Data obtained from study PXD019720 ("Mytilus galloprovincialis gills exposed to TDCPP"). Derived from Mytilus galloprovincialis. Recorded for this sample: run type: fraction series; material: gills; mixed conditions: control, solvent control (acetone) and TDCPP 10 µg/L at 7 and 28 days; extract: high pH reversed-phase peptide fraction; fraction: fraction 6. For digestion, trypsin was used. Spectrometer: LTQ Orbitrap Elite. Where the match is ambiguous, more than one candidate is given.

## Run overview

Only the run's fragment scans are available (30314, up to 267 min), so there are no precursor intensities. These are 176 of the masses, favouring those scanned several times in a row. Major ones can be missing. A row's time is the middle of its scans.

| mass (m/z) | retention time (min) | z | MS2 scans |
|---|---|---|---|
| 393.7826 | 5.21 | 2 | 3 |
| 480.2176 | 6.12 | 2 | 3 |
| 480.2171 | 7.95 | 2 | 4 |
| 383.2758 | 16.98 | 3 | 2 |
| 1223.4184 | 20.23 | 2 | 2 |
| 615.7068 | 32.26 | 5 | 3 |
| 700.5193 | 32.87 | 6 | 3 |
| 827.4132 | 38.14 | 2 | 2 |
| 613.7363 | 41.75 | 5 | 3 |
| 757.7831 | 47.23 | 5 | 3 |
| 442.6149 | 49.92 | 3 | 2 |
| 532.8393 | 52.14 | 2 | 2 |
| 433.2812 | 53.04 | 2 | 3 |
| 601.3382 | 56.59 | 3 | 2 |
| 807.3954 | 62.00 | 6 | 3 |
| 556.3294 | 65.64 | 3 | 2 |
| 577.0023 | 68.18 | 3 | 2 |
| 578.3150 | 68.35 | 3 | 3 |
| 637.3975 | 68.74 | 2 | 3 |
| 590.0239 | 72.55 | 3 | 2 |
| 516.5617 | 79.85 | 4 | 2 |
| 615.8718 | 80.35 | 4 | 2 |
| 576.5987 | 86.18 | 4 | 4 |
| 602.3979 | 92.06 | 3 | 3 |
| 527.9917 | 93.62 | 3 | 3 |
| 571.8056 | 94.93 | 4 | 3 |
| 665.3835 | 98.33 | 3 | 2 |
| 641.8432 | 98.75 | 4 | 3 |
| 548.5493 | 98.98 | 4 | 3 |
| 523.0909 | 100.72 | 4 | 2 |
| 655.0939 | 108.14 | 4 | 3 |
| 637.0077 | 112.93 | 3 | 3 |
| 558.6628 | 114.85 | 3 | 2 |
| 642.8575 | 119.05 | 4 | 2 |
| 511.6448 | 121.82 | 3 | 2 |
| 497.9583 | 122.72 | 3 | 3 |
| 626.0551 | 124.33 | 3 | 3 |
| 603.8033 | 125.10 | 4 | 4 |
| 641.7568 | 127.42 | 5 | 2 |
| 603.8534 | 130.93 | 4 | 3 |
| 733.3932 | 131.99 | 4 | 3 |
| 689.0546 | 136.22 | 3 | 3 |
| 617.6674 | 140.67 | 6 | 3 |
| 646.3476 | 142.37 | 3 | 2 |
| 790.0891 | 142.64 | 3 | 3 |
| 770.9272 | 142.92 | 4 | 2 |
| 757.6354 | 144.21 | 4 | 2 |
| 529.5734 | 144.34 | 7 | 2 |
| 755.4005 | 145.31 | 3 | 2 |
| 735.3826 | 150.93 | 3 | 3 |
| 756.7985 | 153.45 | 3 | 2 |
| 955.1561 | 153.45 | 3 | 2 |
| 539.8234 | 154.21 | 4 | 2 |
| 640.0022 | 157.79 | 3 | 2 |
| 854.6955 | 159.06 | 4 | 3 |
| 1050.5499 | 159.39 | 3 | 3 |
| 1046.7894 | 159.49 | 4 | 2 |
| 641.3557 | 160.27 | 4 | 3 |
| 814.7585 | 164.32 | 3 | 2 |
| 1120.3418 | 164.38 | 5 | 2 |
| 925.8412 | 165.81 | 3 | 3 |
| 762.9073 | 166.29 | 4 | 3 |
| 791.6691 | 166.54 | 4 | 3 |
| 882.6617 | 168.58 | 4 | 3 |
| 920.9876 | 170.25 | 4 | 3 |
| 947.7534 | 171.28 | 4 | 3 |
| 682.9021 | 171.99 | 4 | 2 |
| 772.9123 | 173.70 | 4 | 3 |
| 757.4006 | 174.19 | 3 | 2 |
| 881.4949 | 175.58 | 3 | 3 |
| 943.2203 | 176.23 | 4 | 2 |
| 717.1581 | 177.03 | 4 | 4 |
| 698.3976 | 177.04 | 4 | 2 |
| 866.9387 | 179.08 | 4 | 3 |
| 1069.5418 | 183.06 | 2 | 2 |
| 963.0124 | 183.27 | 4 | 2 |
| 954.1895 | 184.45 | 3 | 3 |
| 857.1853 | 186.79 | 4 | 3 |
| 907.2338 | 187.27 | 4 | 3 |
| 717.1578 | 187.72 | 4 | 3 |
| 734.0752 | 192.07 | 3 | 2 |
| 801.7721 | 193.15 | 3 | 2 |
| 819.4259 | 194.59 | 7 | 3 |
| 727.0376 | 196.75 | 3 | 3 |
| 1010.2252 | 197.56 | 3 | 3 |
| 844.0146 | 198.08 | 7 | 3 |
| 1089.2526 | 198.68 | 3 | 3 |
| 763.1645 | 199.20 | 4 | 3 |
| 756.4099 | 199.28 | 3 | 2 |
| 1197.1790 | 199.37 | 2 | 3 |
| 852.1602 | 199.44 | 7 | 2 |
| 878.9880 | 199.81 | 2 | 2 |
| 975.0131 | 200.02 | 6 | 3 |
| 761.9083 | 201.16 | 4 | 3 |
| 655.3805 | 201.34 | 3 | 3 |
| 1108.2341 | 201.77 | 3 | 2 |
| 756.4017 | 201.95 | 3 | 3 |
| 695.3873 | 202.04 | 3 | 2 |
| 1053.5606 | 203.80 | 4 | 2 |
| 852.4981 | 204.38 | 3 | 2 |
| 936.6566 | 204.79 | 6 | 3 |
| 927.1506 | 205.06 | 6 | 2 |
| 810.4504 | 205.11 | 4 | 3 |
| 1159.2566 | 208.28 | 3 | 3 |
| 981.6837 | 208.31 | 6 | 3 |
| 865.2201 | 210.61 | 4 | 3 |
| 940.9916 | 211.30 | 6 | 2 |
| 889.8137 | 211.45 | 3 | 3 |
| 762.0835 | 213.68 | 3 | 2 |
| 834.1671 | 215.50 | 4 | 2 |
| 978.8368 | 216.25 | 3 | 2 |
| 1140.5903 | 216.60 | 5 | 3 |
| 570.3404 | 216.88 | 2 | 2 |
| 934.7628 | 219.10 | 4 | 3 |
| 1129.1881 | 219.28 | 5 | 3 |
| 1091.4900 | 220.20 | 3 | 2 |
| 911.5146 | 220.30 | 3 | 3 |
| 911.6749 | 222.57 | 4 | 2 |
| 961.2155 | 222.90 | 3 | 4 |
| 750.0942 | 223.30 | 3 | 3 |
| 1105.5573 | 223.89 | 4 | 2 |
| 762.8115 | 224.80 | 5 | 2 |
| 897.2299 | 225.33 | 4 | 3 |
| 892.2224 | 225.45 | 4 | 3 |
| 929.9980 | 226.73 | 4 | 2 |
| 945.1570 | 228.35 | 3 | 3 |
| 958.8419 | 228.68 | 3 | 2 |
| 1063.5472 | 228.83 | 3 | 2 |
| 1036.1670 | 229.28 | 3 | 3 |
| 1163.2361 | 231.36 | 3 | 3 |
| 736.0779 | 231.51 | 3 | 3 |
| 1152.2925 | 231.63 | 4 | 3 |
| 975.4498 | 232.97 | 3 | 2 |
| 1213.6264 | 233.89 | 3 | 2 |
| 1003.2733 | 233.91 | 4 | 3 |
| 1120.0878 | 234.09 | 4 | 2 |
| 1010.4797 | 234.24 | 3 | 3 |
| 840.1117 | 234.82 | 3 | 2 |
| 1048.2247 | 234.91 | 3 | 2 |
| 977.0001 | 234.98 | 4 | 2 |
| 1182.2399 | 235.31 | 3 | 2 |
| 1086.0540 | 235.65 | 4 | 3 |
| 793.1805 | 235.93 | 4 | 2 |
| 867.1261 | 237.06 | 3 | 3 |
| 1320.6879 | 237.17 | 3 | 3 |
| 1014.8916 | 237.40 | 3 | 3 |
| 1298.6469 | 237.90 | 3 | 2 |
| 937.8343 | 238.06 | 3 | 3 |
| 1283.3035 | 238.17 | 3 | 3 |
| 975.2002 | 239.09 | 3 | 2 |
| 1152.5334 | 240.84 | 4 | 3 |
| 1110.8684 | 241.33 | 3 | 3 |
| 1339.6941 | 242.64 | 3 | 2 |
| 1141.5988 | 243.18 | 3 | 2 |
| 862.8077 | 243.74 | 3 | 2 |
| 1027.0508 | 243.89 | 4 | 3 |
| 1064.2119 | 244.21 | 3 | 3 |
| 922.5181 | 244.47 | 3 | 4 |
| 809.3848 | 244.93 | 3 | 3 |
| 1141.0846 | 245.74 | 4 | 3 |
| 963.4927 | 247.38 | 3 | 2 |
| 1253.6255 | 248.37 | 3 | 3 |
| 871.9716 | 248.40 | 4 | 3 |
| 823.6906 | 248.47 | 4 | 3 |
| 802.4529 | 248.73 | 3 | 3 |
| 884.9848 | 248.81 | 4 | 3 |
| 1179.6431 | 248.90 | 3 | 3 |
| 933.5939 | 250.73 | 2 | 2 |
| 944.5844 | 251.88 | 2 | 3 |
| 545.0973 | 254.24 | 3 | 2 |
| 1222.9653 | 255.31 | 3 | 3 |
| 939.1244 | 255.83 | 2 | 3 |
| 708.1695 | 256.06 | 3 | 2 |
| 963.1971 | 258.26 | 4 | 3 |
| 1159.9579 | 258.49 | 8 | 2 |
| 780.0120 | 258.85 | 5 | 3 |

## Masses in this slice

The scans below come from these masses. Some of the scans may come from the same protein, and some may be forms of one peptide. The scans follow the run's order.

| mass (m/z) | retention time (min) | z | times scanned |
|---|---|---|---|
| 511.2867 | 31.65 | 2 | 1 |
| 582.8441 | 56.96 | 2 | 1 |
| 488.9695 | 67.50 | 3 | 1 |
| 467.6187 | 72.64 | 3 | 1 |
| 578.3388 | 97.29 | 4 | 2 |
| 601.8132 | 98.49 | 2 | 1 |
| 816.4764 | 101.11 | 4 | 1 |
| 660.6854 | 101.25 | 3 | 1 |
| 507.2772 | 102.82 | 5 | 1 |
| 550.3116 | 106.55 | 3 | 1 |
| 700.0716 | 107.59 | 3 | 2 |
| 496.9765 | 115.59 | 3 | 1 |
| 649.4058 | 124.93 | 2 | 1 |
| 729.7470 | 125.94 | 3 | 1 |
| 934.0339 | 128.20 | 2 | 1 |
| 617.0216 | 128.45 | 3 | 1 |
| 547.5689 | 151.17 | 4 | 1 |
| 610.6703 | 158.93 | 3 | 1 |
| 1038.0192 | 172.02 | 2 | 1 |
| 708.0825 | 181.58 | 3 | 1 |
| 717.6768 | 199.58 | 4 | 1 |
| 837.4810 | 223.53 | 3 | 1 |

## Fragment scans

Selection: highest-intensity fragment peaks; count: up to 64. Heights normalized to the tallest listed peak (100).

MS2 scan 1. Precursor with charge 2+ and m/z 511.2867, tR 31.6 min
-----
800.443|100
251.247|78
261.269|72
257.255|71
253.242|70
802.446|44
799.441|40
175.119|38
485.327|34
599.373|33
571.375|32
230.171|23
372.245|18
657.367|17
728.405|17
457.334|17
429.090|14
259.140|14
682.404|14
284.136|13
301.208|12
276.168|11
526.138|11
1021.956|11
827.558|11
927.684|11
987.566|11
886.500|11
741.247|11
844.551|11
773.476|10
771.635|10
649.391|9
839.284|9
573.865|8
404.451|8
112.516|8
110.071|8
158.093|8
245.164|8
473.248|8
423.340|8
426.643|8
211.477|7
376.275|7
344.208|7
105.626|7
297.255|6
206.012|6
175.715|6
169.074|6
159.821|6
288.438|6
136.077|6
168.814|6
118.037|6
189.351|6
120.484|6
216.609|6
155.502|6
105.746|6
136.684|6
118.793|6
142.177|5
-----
Peaks accounted for:
175.119  y1 +R
276.168  y2 +T
301.208  b1 +[TMT6plex]-A
372.245  b2 +A
485.327  b3 +I
599.373  b4 +N
158.093  y1-NH3
259.140  y2-NH3
473.248  y4-CH4SO
657.367  y6-CH4SO
457.334  a3
571.375  a4
230.171  intact tag
Top candidate: [TMT6plex]-AAINM[Oxidation]TR
ID confidence: confident
Source protein: EF-hand domain-containing protein (MGAL_10B074860, A0A8B6GHU1)

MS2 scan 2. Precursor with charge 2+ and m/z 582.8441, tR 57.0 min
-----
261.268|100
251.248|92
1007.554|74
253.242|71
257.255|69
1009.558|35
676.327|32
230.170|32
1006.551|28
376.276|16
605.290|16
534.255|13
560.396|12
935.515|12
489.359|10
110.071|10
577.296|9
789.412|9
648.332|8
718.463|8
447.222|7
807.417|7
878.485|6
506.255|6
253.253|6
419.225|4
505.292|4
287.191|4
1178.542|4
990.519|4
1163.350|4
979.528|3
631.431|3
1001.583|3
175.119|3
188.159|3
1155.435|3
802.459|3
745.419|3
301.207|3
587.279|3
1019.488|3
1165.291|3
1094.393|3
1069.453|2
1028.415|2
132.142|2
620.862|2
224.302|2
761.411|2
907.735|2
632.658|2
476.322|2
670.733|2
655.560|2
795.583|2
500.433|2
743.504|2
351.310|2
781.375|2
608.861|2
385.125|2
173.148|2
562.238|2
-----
Peaks accounted for:
376.276  y1 +K[TMT6plex]
489.359  y2 +L
560.396  y3 +A
631.431  y4 +A
718.463  y5 +S
287.191  b1 +[TMT6plex]-G
447.222  b2 +C[Carbamidomethyl]
534.255  b3 +S
605.290  b4 +A
676.327  b5 +A
789.412  b6 +L
587.279  b4-H2O
419.225  a2
506.255  a3
577.296  a4
648.332  a5
761.411  a6
230.170  intact tag
Top candidate: [TMT6plex]-GC[Carbamidomethyl]SAALK[TMT6plex]
ID confidence: confident
Source protein: Adenosylhomocysteinase (MGAL_10B038663, A0A8B6G4Q1)

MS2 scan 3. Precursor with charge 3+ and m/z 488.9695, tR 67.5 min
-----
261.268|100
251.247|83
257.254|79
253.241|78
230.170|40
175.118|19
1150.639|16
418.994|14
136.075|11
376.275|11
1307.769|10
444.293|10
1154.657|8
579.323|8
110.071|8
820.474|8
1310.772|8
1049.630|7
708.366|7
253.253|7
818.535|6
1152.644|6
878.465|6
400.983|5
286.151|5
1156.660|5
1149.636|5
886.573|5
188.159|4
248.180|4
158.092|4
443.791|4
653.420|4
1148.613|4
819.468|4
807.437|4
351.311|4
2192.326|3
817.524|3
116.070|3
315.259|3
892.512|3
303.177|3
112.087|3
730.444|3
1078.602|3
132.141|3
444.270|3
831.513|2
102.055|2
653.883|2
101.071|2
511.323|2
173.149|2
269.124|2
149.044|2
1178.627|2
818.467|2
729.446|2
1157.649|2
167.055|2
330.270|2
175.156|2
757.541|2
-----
Peaks accounted for:
175.118  y1 +R
303.177  y2 +Q
579.323  y4 +YI
708.366  y5 +E
807.437  y6 +V
878.465  y7 +A
757.541  b3 +[TMT6plex]-K[TMT6plex]AV
886.573  b4 +E
443.791  b4++
1049.630  b5 +Y
158.092  y1-NH3
286.151  y2-NH3
101.071  immonium Q
102.055  immonium E
112.087  immonium R-NH3
136.075  immonium Y
230.170  intact tag
Top candidate: [TMT6plex]-K[TMT6plex]AVEYIQR
ID confidence: probable
Source protein: PDZ domain-containing protein (MGAL_10B071208, A0A8B6CR17)

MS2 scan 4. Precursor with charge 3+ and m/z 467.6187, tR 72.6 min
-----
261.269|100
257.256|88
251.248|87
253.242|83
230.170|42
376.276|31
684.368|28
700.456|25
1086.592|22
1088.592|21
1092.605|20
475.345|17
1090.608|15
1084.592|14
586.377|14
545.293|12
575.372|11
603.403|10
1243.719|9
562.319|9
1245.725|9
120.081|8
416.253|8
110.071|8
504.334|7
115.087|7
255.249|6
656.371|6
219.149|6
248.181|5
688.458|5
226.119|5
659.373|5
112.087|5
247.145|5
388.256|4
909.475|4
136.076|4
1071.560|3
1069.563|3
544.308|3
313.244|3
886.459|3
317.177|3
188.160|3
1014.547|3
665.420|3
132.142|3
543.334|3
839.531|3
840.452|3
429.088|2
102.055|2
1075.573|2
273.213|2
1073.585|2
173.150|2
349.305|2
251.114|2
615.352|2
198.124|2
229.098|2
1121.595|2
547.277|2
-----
Peaks accounted for:
376.276  y1 +K[TMT6plex]
475.345  y2 +V
603.403  y3 +Q
700.456  y4 +P
416.253  b1 +[TMT6plex]-W
545.293  b2 +E
586.377  y3-NH3
839.531  y5-NH3
684.368  b3-NH3
909.475  b5-NH3
388.256  a1
102.055  immonium E
112.087  immonium R-NH3
230.170  intact tag
Top candidate: [TMT6plex]-WERPQVK[TMT6plex]
ID confidence: confident
Source protein: Calnexin (MGAL_10B072032, A0A8B6F1Q0)

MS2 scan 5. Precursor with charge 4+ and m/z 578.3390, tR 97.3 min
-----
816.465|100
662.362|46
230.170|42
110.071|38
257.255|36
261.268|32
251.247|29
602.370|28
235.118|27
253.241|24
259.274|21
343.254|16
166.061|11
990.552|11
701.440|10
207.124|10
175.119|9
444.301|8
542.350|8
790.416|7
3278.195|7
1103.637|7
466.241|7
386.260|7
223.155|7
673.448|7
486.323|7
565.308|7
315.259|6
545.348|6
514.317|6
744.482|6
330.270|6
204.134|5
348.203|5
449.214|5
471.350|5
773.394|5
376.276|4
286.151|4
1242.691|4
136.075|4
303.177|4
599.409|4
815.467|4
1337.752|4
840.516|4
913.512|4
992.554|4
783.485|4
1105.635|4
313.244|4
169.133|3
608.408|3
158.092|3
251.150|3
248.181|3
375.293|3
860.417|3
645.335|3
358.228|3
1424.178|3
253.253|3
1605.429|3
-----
Peaks accounted for:
175.119  y1 +R
303.177  y3 +GA
466.241  y4 +Y
565.308  y5 +V
662.362  y6 +P
790.416  y7 +Q
343.254  b1 +[TMT6plex]-I
444.301  b2 +T
545.348  b3 +T
602.370  b4 +G
701.440  b5 +V
816.465  b6 +D
913.512  b7 +P
158.092  y1-NH3
286.151  y3-NH3
449.214  y4-NH3
645.335  y6-NH3
773.394  y7-NH3
315.259  a1
673.448  a5
207.124  internal PH-CO
223.155  internal HI-CO
235.118  internal PH
251.150  internal HI
348.203  internal PHI
471.350  internal IK[TMT6plex]
486.323  internal K[TMT6plex]Q
599.409  internal IK[TMT6plex]Q
608.408  internal HIK[TMT6plex]
110.071  immonium H
136.075  immonium Y
230.170  intact tag
Top candidate: [TMT6plex]-ITTGVDPHIK[TMT6plex]QPVYGAR
ID confidence: confident
Source protein: EF-hand domain-containing protein (MGAL_10B074860, A0A8B6GHU1)

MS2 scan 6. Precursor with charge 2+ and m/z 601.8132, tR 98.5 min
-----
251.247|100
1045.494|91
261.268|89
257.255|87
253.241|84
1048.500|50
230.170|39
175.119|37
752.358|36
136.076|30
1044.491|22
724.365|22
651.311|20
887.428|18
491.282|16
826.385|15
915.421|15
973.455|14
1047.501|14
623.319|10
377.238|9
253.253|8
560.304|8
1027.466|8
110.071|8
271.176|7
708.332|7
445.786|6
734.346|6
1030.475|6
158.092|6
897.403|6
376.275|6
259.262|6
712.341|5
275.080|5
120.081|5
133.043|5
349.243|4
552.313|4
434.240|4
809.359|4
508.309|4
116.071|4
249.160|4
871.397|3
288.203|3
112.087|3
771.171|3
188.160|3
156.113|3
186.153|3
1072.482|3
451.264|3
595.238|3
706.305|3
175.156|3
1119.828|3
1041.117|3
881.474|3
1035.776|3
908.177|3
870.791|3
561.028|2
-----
Peaks accounted for:
175.119  y1 +R
288.203  y2 +L
451.264  y3 +Y
552.313  y4 +T
712.341  y5 +C[Carbamidomethyl]
826.385  y6 +N
377.238  b1 +[TMT6plex]-F
491.282  b2 +N
651.311  b3 +C[Carbamidomethyl]
752.358  b4 +T
915.421  b5 +Y
158.092  y1-NH3
271.176  y2-NH3
434.240  y3-NH3
809.359  y6-NH3
734.346  b4-H2O
897.403  b5-H2O
349.243  a1
623.319  a3
724.365  a4
887.428  a5
112.087  immonium R-NH3
120.081  immonium F
133.043  immonium C(cam)
136.076  immonium Y
230.170  intact tag
Top candidate: [TMT6plex]-FNC[Carbamidomethyl]TYLR
ID confidence: confident
Source protein: EF-hand domain-containing protein (MGAL_10B074860, A0A8B6GHU1)

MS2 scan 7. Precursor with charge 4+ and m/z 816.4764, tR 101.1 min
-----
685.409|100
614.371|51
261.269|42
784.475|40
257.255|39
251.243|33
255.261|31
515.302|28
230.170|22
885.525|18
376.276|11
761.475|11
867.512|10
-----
Peaks accounted for:
376.276  y1 +K[TMT6plex]
761.475  y5
515.302  b3 +[TMT6plex]-GVE
614.371  b4 +V
685.409  b5 +A
784.475  b6 +V
885.525  b7 +T
867.512  b7-H2O
230.170  intact tag
Top candidate: [TMT6plex]-GVEVAVTTPGDGTNYPK[TMT6plex]K[TMT6plex]GQTVK[TMT6plex]
ID confidence: probable
Source protein: peptidylprolyl isomerase (MGAL_10B090571, A0A8B6EBJ6)

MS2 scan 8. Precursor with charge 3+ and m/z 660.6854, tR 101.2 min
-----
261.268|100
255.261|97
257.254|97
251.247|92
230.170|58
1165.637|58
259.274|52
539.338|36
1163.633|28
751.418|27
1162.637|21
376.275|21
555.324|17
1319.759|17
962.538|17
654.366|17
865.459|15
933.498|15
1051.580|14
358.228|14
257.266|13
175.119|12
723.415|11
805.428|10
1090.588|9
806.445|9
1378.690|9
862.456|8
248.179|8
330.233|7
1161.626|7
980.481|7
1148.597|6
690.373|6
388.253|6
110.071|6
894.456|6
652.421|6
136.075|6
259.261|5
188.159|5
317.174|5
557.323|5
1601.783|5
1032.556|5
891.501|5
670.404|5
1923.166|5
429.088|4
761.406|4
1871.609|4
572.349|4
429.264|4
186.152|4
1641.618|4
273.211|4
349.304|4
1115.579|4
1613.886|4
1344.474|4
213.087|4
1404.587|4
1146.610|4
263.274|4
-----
Peaks accounted for:
376.275  y1 +K[TMT6plex]
539.338  y2 +Y
654.366  y3 +D
751.418  y4 +P
865.459  y5 +N
980.481  y6 +D
572.349  b2 +[TMT6plex]-WR
1115.579  b7
555.324  b2-NH3
723.415  b4-NH3
1051.580  b7-CH4SO
388.253  a1
136.075  immonium Y
230.170  intact tag
Top candidate: [TMT6plex]-WRPAM[Oxidation]IDNPDYK[TMT6plex]
ID confidence: confident
Source protein: Calnexin (MGAL_10B072032, A0A8B6F1Q0)

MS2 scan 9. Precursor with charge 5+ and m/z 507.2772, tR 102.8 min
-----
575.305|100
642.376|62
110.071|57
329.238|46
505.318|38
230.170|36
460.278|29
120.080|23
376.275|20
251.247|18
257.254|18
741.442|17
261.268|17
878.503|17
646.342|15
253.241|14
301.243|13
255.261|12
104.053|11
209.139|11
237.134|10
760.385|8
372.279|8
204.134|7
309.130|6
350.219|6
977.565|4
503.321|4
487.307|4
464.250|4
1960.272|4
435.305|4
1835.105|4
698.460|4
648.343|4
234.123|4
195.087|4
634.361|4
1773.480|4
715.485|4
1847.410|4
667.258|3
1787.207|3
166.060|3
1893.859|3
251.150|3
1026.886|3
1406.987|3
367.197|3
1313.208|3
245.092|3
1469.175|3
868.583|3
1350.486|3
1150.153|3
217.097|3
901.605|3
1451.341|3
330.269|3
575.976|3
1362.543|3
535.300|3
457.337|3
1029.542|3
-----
Peaks accounted for:
376.275  y1 +K[TMT6plex]
505.318  y2 +E
642.376  y3 +H
741.442  y4 +V
878.503  y5 +H
977.565  y6 +V
329.238  b1 +[TMT6plex]-V
460.278  b2 +M
575.305  b3 +D
646.342  b4 +A
760.385  b5 +N
487.307  y2-H2O
301.243  a1
195.087  internal GH
209.139  internal VH-CO
237.134  internal VH
251.150  internal HL
309.130  internal NGH
350.219  internal LVH
104.053  immonium M
110.071  immonium H
120.080  immonium F
230.170  intact tag
Top candidate: [TMT6plex]-VMDANNFNGHLLVHVHEK[TMT6plex]
ID confidence: confident
Source protein: EF-hand domain-containing protein (MGAL_10B074860, A0A8B6GHU1)

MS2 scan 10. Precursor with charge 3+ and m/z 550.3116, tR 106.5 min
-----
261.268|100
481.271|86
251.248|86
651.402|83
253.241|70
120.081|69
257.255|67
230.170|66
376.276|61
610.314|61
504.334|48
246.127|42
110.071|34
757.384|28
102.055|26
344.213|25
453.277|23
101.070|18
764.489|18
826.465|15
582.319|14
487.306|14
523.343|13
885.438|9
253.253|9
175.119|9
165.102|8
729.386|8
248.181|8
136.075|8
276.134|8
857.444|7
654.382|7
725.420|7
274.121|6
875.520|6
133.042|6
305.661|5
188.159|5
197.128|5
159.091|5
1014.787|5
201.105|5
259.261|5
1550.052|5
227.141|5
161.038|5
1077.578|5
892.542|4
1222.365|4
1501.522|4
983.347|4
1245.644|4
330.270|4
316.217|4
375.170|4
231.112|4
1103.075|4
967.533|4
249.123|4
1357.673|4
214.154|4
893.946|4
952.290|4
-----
Peaks accounted for:
376.276  y1 +K[TMT6plex]
504.334  y2 +Q
651.402  y3 +F
764.489  y4 +I
892.542  y5 +Q
344.213  b2 +[TMT6plex]-GG
481.271  b3 +H
610.314  b4 +E
305.661  b4++
757.384  b5 +F
885.438  b6 +Q
487.306  y2-NH3
875.520  y5-NH3
316.217  a2
453.277  a3
582.319  a4
729.386  a5
857.444  a6
276.134  internal FQ
101.070  immonium Q
102.055  immonium E
110.071  immonium H
120.081  immonium F
230.170  intact tag
Top candidate: [TMT6plex]-GGHEFQIFQK[TMT6plex]
ID confidence: confident
Source protein: 3-phosphoinositide-dependent protein kinase 1 (MGAL_10B078445, A0A8B6HLU0)

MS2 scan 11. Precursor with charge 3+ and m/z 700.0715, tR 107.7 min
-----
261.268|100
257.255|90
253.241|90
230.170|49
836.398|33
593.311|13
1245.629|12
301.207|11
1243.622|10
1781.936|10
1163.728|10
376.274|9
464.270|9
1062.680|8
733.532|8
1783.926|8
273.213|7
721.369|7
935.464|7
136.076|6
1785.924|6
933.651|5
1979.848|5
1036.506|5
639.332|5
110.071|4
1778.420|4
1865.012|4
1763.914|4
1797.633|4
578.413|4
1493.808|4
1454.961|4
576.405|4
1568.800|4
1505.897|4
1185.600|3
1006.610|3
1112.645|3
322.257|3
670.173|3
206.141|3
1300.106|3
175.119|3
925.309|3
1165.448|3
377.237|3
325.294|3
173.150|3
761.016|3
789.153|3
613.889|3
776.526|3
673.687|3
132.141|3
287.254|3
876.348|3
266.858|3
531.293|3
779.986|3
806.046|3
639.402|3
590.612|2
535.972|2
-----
Peaks accounted for:
376.274  y1 +K[TMT6plex]
733.532  y2 +K[TMT6plex]
933.651  y4 +SL
1062.680  y5 +E
1163.728  y6 +T
1505.897  y9 +QDV
301.207  b1 +[TMT6plex]-A
464.270  b2 +Y
593.311  b3 +E
721.369  b4 +Q
836.398  b5 +D
935.464  b6 +V
1036.506  b7 +T
273.213  a1
136.076  immonium Y
230.170  intact tag
Top candidate: [TMT6plex]-AYEQDVTESLK[TMT6plex]K[TMT6plex]
ID confidence: confident
Source protein: EF-hand domain-containing protein (MGAL_10B074860, A0A8B6GHU1)

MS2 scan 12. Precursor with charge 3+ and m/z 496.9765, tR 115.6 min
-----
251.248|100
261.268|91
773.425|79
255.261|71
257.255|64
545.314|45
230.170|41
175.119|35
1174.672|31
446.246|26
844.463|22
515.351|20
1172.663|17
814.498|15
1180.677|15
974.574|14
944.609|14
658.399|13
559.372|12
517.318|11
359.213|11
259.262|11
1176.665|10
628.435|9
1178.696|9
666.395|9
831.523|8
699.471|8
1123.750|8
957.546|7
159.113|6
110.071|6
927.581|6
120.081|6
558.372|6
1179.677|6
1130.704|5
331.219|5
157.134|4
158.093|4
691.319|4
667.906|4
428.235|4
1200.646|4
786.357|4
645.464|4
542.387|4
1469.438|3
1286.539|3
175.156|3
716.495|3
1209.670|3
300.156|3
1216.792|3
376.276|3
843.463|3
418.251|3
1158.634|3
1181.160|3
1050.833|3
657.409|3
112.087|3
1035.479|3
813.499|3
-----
Peaks accounted for:
175.119  y1 +R
645.464  y3 +LK[TMT6plex]
716.495  y4 +A
831.523  y5 +D
944.609  y6 +L
1130.704  y8 +SV
359.213  b1 +[TMT6plex]-E
446.246  b2 +S
545.314  b3 +V
658.399  b4 +L
773.425  b5 +D
844.463  b6 +A
957.546  b7 +L
158.093  y1-NH3
515.351  y2-NH3
628.435  y3-NH3
699.471  y4-NH3
814.498  y5-NH3
927.581  y6-NH3
428.235  b2-H2O
331.219  a1
418.251  a2
517.318  a3
300.156  internal LDA
542.387  internal ALK[TMT6plex]
112.087  immonium R-NH3
230.170  intact tag
Top candidate: [TMT6plex]-ESVLDALK[TMT6plex]R
ID confidence: confident
Source protein: Adenosylhomocysteinase (MGAL_10B038663, A0A8B6G4Q1)

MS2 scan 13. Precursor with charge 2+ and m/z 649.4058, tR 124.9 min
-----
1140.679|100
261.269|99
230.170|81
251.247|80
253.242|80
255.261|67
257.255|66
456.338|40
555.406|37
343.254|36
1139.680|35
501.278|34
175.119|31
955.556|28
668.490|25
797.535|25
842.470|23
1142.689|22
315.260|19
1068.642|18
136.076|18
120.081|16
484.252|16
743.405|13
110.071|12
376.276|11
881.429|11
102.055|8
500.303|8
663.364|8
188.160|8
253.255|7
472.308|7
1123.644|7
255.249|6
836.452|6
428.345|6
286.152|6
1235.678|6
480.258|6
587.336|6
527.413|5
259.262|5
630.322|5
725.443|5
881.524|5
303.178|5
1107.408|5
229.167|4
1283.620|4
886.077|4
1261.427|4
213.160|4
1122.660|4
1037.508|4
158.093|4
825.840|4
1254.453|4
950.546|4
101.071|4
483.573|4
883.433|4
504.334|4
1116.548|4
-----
Peaks accounted for:
175.119  y1 +R
303.178  y2 +Q
501.278  y4 +PT
630.322  y5 +E
743.405  y6 +I
842.470  y7 +V
955.556  y8 +L
343.254  b1 +[TMT6plex]-L
456.338  b2 +L
555.406  b3 +V
668.490  b4 +I
797.535  b5 +E
158.093  y1-NH3
286.152  y2-NH3
484.252  y4-NH3
315.260  a1
428.345  a2
527.413  a3
101.071  immonium Q
102.055  immonium E
230.170  intact tag
Top candidate: [TMT6plex]-LLVIEPTQR
ID confidence: confident
Source protein: 3-phosphoinositide-dependent protein kinase 1 (MGAL_10B078445, A0A8B6HLU0)

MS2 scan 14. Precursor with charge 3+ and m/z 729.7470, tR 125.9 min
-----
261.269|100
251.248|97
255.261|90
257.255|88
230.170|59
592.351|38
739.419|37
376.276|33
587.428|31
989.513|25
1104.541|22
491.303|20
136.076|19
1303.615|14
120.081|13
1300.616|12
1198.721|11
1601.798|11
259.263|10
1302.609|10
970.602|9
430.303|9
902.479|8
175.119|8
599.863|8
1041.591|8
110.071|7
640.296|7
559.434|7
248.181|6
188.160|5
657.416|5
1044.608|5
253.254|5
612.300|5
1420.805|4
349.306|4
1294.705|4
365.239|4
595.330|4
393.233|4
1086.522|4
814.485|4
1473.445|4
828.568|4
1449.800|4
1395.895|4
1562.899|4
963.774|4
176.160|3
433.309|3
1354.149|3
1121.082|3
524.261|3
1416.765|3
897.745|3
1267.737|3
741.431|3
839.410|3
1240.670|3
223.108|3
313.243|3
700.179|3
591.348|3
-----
Peaks accounted for:
376.276  y1 +K[TMT6plex]
491.303  y2 +D
592.351  y3 +T
739.419  y4 +F
902.479  y5 +Y
989.513  y6 +S
1104.541  y7 +D
587.428  b1 +[TMT6plex]-K[TMT6plex]
970.602  b5
1198.721  b7 +LD
599.863  b7++
1086.522  y7-H2O
591.348  b7-NH3++
1267.737  b8-H2O
559.434  a1
612.300  internal PTANLD
120.081  immonium F
136.076  immonium Y
230.170  intact tag
Top candidate: [TMT6plex]-K[TMT6plex]PTANLDSYFTDK[TMT6plex]
ID confidence: confident
Source protein: Calnexin (MGAL_10B072032, A0A8B6F1Q0)

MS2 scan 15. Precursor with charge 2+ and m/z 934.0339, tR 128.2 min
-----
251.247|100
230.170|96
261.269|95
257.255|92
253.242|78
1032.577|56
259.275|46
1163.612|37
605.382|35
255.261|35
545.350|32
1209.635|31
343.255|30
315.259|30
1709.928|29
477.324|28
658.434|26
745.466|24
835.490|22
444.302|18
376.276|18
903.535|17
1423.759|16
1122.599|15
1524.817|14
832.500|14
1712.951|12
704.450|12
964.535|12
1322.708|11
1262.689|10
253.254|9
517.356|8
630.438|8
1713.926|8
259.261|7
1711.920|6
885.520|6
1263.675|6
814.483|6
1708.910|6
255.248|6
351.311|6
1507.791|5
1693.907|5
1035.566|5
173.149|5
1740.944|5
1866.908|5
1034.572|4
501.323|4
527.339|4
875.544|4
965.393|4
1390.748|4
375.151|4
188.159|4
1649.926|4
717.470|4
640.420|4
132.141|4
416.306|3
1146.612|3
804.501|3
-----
Peaks accounted for:
376.276  y1 +K[TMT6plex]
477.324  y2 +T
605.382  y3 +Q
704.450  y4 +V
835.490  y5 +M
964.535  y6 +E
1035.566  y7 +A
1122.599  y8 +S
1209.635  y9 +S
1322.708  y10 +L
1423.759  y11 +T
1524.817  y12 +T
343.255  b1 +[TMT6plex]-I
444.302  b2 +T
545.350  b3 +T
658.434  b4 +L
745.466  b5 +S
832.500  b6 +S
903.535  b7 +A
1032.577  b8 +E
1163.612  b9 +M
1262.689  b10 +V
1390.748  b11 +Q
1507.791  y12-NH3
527.339  b3-H2O
640.420  b4-H2O
814.483  b6-H2O
885.520  b7-H2O
315.259  a1
416.306  a2
517.356  a3
630.438  a4
717.470  a5
804.501  a6
875.544  a7
375.151  internal SSAE
230.170  intact tag
Top candidate: [TMT6plex]-ITTLSSAEMVQTK[TMT6plex]
ID confidence: confident
Source protein: EF-hand domain-containing protein (MGAL_10B074860, A0A8B6GHU1)

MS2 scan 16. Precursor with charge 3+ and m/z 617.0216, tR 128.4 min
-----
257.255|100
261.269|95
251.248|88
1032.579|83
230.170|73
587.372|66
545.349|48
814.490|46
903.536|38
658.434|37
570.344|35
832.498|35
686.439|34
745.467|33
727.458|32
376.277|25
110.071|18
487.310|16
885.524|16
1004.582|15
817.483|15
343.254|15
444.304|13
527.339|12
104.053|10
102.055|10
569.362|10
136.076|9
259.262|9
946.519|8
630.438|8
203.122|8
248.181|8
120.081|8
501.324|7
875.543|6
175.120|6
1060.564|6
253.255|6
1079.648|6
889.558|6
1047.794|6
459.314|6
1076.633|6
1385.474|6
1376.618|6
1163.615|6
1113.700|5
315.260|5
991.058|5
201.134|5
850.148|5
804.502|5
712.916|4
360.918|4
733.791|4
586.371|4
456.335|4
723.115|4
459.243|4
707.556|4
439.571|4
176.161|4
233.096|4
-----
Relative to scan 15, the neutral mass is about 18.01 Da lighter. Recurring here: that scan's b3, b4, b5, b6, b7, b8, b9 and y1. Shifted by that mass: that scan's y2 to 459.314, y3 to 587.372, y4 to 686.439, y5 to 817.483, y6 to 946.519.
Peaks accounted for:
376.277  y1 +K[TMT6plex]
459.314  y2 +T[Dehydrated]
587.372  y3 +Q
686.439  y4 +V
817.483  y5 +M
946.519  y6 +E
343.254  b1 +[TMT6plex]-I
444.304  b2 +T
545.349  b3 +T
658.434  b4 +L
745.467  b5 +S
832.498  b6 +S
903.536  b7 +A
1032.579  b8 +E
1163.615  b9 +M
569.362  y3-H2O
570.344  y3-NH3
527.339  b3-H2O
727.458  b5-H2O
814.490  b6-H2O
885.524  b7-H2O
315.260  a1
630.438  a4
804.502  a6
875.543  a7
1004.582  a8
102.055  immonium E
104.053  immonium M
230.170  intact tag
Top candidate: [TMT6plex]-ITTLSSAEMVQT[Dehydrated]K[TMT6plex]
ID confidence: probable
Source protein: EF-hand domain-containing protein (MGAL_10B074860, A0A8B6GHU1)

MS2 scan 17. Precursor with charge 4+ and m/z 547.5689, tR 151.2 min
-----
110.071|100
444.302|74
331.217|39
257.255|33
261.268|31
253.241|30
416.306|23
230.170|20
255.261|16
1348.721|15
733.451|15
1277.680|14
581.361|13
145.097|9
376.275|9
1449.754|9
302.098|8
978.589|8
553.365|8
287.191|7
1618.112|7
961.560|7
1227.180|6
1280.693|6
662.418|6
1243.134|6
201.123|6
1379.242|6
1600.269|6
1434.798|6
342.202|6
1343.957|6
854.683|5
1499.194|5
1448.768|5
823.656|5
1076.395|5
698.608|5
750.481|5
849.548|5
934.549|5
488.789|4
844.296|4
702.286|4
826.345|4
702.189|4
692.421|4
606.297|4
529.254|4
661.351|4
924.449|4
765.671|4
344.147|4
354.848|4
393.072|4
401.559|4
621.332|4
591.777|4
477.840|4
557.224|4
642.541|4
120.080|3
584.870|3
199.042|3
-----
Peaks accounted for:
376.275  y1 +K[TMT6plex]
750.481  y4 +AFR
849.548  y5 +V
978.589  y6 +E
331.217  b1 +[TMT6plex]-T
444.302  b2 +I
581.361  b3 +H
662.418  y3-NH3
733.451  y4-NH3
961.560  y6-NH3
416.306  a2
553.365  a3
302.098  internal ADD
342.202  internal DLL
344.147  internal DDL
110.071  immonium H
120.080  immonium F
230.170  intact tag
Top candidate: [TMT6plex]-TIHTADDLLEVAFRK[TMT6plex]
ID confidence: confident
Source protein: EF-hand domain-containing protein (MGAL_10B074860, A0A8B6GHU1)

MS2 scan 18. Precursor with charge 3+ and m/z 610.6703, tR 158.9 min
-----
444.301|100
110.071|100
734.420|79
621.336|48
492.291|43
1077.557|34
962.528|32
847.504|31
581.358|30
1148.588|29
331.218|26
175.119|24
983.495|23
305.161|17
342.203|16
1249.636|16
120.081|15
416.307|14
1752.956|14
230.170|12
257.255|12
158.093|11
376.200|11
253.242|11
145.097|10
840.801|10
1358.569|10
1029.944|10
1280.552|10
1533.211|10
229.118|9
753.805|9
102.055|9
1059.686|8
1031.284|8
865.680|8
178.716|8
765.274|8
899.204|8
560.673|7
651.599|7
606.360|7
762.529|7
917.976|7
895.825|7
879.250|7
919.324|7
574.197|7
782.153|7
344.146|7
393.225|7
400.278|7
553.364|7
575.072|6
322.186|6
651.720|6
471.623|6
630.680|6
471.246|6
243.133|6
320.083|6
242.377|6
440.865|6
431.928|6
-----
Against scan 17, the neutral mass is about 357.26 Da lighter. Shared peaks include scan 17's b1, b2 and b3. Shifted by that mass: scan 17's y4 to 393.225 (y3 here), y5 to 492.291 (y4 here), y6 to 621.336 (y5 here).
Peaks accounted for:
175.119  y1 +R
322.186  y2 +F
393.225  y3 +A
492.291  y4 +V
621.336  y5 +E
734.420  y6 +L
847.504  y7 +L
962.528  y8 +D
1077.557  y9 +D
1148.588  y10 +A
1249.636  y11 +T
331.218  b1 +[TMT6plex]-T
444.301  b2 +I
581.358  b3 +H
983.495  b7
158.093  y1-NH3
305.161  y2-NH3
376.200  y3-NH3
416.307  a2
553.364  a3
229.118  internal DL
243.133  internal LE
342.203  internal DLL
344.146  internal DDL
471.246  internal DLLE
102.055  immonium E
110.071  immonium H
120.081  immonium F
230.170  intact tag
Top candidate: [TMT6plex]-TIHTADDLLEVAFR
ID confidence: confident
Source protein: EF-hand domain-containing protein (MGAL_10B074860, A0A8B6GHU1)

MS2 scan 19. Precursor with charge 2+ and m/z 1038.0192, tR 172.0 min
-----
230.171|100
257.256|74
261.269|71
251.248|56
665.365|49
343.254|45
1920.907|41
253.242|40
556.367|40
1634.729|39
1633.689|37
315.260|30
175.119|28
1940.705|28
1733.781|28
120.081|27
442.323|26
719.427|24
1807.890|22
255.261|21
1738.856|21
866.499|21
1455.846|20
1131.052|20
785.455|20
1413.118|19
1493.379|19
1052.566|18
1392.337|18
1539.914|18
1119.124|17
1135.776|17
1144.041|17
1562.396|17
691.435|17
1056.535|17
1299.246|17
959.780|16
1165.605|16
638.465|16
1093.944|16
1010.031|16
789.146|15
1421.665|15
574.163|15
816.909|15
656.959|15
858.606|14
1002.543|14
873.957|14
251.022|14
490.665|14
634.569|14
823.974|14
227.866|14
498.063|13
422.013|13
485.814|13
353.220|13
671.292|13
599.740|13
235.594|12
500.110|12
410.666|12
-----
Peaks accounted for:
175.119  y1 +R
665.365  y5
343.254  b1 +[TMT6plex]-L
442.323  b2 +V
556.367  b3 +N
719.427  b4 +Y
866.499  b5 +F
1052.566  b7 +GE
315.260  a1
691.435  a4
120.081  immonium F
230.171  intact tag
Top candidate: [TMT6plex]-LVNYFGENEDFTIER
ID confidence: confident
Source protein: EF-hand domain-containing protein (MGAL_10B074860, A0A8B6GHU1)

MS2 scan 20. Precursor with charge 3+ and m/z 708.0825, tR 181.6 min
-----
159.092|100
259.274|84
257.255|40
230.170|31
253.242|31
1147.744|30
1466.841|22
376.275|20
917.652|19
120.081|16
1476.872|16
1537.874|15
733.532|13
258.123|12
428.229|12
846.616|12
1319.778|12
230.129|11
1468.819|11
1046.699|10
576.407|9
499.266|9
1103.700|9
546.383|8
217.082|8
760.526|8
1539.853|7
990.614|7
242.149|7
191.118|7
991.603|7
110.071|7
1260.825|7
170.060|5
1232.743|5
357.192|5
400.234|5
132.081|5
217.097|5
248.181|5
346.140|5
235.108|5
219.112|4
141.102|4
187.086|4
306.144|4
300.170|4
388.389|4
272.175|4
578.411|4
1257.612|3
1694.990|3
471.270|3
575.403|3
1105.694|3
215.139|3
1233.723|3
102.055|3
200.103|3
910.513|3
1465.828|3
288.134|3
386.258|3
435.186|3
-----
Peaks accounted for:
376.275  y1 +K[TMT6plex]
733.532  y2 +K[TMT6plex]
846.616  y3 +I
917.652  y4 +A
1046.699  y5 +E
1147.744  y6 +T
1260.825  y7 +I
242.149  b3 +AGL
428.229  b4 +W
499.266  b5 +A
400.234  a4
471.270  a5
288.134  internal AFS-H2O
306.144  internal AFS
357.192  internal GLW
435.186  internal AFSE
102.055  immonium E
120.081  immonium F
159.092  immonium W
230.170  intact tag
Top candidate: AGLWAFSEITEAIK[TMT6plex]K[TMT6plex]
ID confidence: confident
Source protein: EF-hand domain-containing protein (MGAL_10B074860, A0A8B6GHU1)

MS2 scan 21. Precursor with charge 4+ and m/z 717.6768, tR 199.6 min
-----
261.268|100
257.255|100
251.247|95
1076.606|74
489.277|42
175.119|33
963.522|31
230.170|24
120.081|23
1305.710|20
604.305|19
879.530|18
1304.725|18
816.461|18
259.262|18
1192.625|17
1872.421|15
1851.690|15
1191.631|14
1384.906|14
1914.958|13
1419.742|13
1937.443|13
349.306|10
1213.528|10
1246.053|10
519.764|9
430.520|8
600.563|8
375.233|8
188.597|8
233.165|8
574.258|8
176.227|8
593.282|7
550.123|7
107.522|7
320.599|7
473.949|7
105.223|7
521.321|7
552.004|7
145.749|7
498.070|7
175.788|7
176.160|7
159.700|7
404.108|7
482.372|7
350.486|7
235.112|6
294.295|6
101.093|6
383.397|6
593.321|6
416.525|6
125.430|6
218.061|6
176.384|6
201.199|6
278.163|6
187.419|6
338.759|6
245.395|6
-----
Peaks accounted for:
175.119  y1 +R
375.233  y3 +SI
489.277  y4 +N
604.305  y5 +D
816.461  y7 +VL
963.522  y8 +F
1076.606  y9 +L
1191.631  y10 +D
1304.725  y11 +L
1419.742  y12 +D
879.530  b3 +[TMT6plex]-K[TMT6plex]YE
120.081  immonium F
230.170  intact tag
1192.625  y10 iso1
Top candidate: [TMT6plex]-K[TMT6plex]YEVLK[TMT6plex]DLDLFVLDNSIR
ID confidence: confident
Source protein: EF-hand domain-containing protein (MGAL_10B074860, A0A8B6GHU1)

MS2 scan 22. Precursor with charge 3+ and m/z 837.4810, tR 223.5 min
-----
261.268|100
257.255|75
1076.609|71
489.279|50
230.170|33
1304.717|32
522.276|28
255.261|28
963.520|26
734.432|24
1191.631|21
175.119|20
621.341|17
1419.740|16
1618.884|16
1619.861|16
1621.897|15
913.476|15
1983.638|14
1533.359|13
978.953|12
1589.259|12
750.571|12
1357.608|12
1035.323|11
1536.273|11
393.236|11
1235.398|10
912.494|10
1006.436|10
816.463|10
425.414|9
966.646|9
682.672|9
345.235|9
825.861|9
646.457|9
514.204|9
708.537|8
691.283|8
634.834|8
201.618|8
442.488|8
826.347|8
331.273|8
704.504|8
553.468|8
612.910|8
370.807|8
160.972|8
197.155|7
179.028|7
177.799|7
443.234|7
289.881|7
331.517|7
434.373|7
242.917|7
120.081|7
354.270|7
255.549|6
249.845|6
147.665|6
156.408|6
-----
Against scan 21, the neutral mass is about 357.26 Da lighter. Recurring here: that scan's y1, y4, y7, y8, y9, y10, y11 and y12. Moved by the same mass: that scan's b3 to 522.276 (b2 here).
Peaks accounted for:
175.119  y1 +R
489.279  y4 +NSI
816.463  y7 +VLD
963.520  y8 +F
1076.609  y9 +L
1191.631  y10 +D
1304.717  y11 +L
1419.740  y12 +D
393.236  b1 +[TMT6plex]-Y
522.276  b2 +E
621.341  b3 +V
734.432  b4 +L
120.081  immonium F
230.170  intact tag
Top candidate: [TMT6plex]-YEVLK[TMT6plex]DLDLFVLDNSIR
ID confidence: confident
Source protein: EF-hand domain-containing protein (MGAL_10B074860, A0A8B6GHU1)

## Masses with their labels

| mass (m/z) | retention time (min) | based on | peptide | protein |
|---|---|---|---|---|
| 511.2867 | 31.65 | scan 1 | [TMT6plex]-AAINM[Oxidation]TR | EF-hand domain-containing protein (A0A8B6GHU1) |
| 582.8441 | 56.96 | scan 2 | [TMT6plex]-GC[Carbamidomethyl]SAALK[TMT6plex] | Adenosylhomocysteinase (A0A8B6G4Q1) |
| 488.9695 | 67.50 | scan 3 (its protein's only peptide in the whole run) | [TMT6plex]-K[TMT6plex]AVEYIQR | PDZ domain-containing protein (A0A8B6CR17) (rests on one peptide) |
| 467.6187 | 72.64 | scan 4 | [TMT6plex]-WERPQVK[TMT6plex] | Calnexin (A0A8B6F1Q0) |
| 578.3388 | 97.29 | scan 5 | [TMT6plex]-ITTGVDPHIK[TMT6plex]QPVYGAR | EF-hand domain-containing protein (A0A8B6GHU1) |
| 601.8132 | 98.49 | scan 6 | [TMT6plex]-FNC[Carbamidomethyl]TYLR | EF-hand domain-containing protein (A0A8B6GHU1) |
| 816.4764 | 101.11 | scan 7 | [TMT6plex]-GVEVAVTTPGDGTNYPK[TMT6plex]K[TMT6plex]GQTVK[TMT6plex] | peptidylprolyl isomerase (A0A8B6EBJ6) |
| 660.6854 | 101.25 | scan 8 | [TMT6plex]-WRPAM[Oxidation]IDNPDYK[TMT6plex] | Calnexin (A0A8B6F1Q0) |
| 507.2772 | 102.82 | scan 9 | [TMT6plex]-VMDANNFNGHLLVHVHEK[TMT6plex] | EF-hand domain-containing protein (A0A8B6GHU1) |
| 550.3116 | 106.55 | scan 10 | [TMT6plex]-GGHEFQIFQK[TMT6plex] | 3-phosphoinositide-dependent protein kinase 1 (A0A8B6HLU0) |
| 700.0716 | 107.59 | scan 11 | [TMT6plex]-AYEQDVTESLK[TMT6plex]K[TMT6plex] | EF-hand domain-containing protein (A0A8B6GHU1) |
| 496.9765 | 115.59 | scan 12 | [TMT6plex]-ESVLDALK[TMT6plex]R | Adenosylhomocysteinase (A0A8B6G4Q1) |
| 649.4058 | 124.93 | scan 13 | [TMT6plex]-LLVIEPTQR | 3-phosphoinositide-dependent protein kinase 1 (A0A8B6HLU0) |
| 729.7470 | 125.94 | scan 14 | [TMT6plex]-K[TMT6plex]PTANLDSYFTDK[TMT6plex] | Calnexin (A0A8B6F1Q0) |
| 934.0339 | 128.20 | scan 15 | [TMT6plex]-ITTLSSAEMVQTK[TMT6plex] | EF-hand domain-containing protein (A0A8B6GHU1) |
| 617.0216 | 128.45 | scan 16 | [TMT6plex]-ITTLSSAEMVQT[Dehydrated]K[TMT6plex] | EF-hand domain-containing protein (A0A8B6GHU1) |
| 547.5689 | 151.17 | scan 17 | [TMT6plex]-TIHTADDLLEVAFRK[TMT6plex] | EF-hand domain-containing protein (A0A8B6GHU1) |
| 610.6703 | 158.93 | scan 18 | [TMT6plex]-TIHTADDLLEVAFR | EF-hand domain-containing protein (A0A8B6GHU1) |
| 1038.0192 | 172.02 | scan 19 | [TMT6plex]-LVNYFGENEDFTIER | EF-hand domain-containing protein (A0A8B6GHU1) |
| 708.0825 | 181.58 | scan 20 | AGLWAFSEITEAIK[TMT6plex]K[TMT6plex] | EF-hand domain-containing protein (A0A8B6GHU1) |
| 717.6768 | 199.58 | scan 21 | [TMT6plex]-K[TMT6plex]YEVLK[TMT6plex]DLDLFVLDNSIR | EF-hand domain-containing protein (A0A8B6GHU1) |
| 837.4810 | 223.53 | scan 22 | [TMT6plex]-YEVLK[TMT6plex]DLDLFVLDNSIR | EF-hand domain-containing protein (A0A8B6GHU1) |

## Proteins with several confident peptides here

- Scans 1, 5, 6, 9, 11, 15, 16, 17, 18, 19, 20, 21 and 22: 12 peptides of EF-hand domain-containing protein (MGAL_10B074860, A0A8B6GHU1). These scans cover residues 16-44, 101-115, 237-254, 308-314, 316-339, 366-393 and 530-544 of its 558 residues.
- Scans 2 and 12: 2 peptides of Adenosylhomocysteinase (MGAL_10B038663, A0A8B6G4Q1). These scans cover residues 501-509 and 531-537 of its 774 residues.
- Scans 4, 8 and 14: 3 peptides of Calnexin (MGAL_10B072032, A0A8B6F1Q0). These scans cover residues 34-46, 182-188 and 196-207 of its 412 residues.
- Scans 10 and 13: 2 peptides of 3-phosphoinositide-dependent protein kinase 1 (MGAL_10B078445, A0A8B6HLU0). These scans cover residues 233-242 and 265-273 of its 475 residues.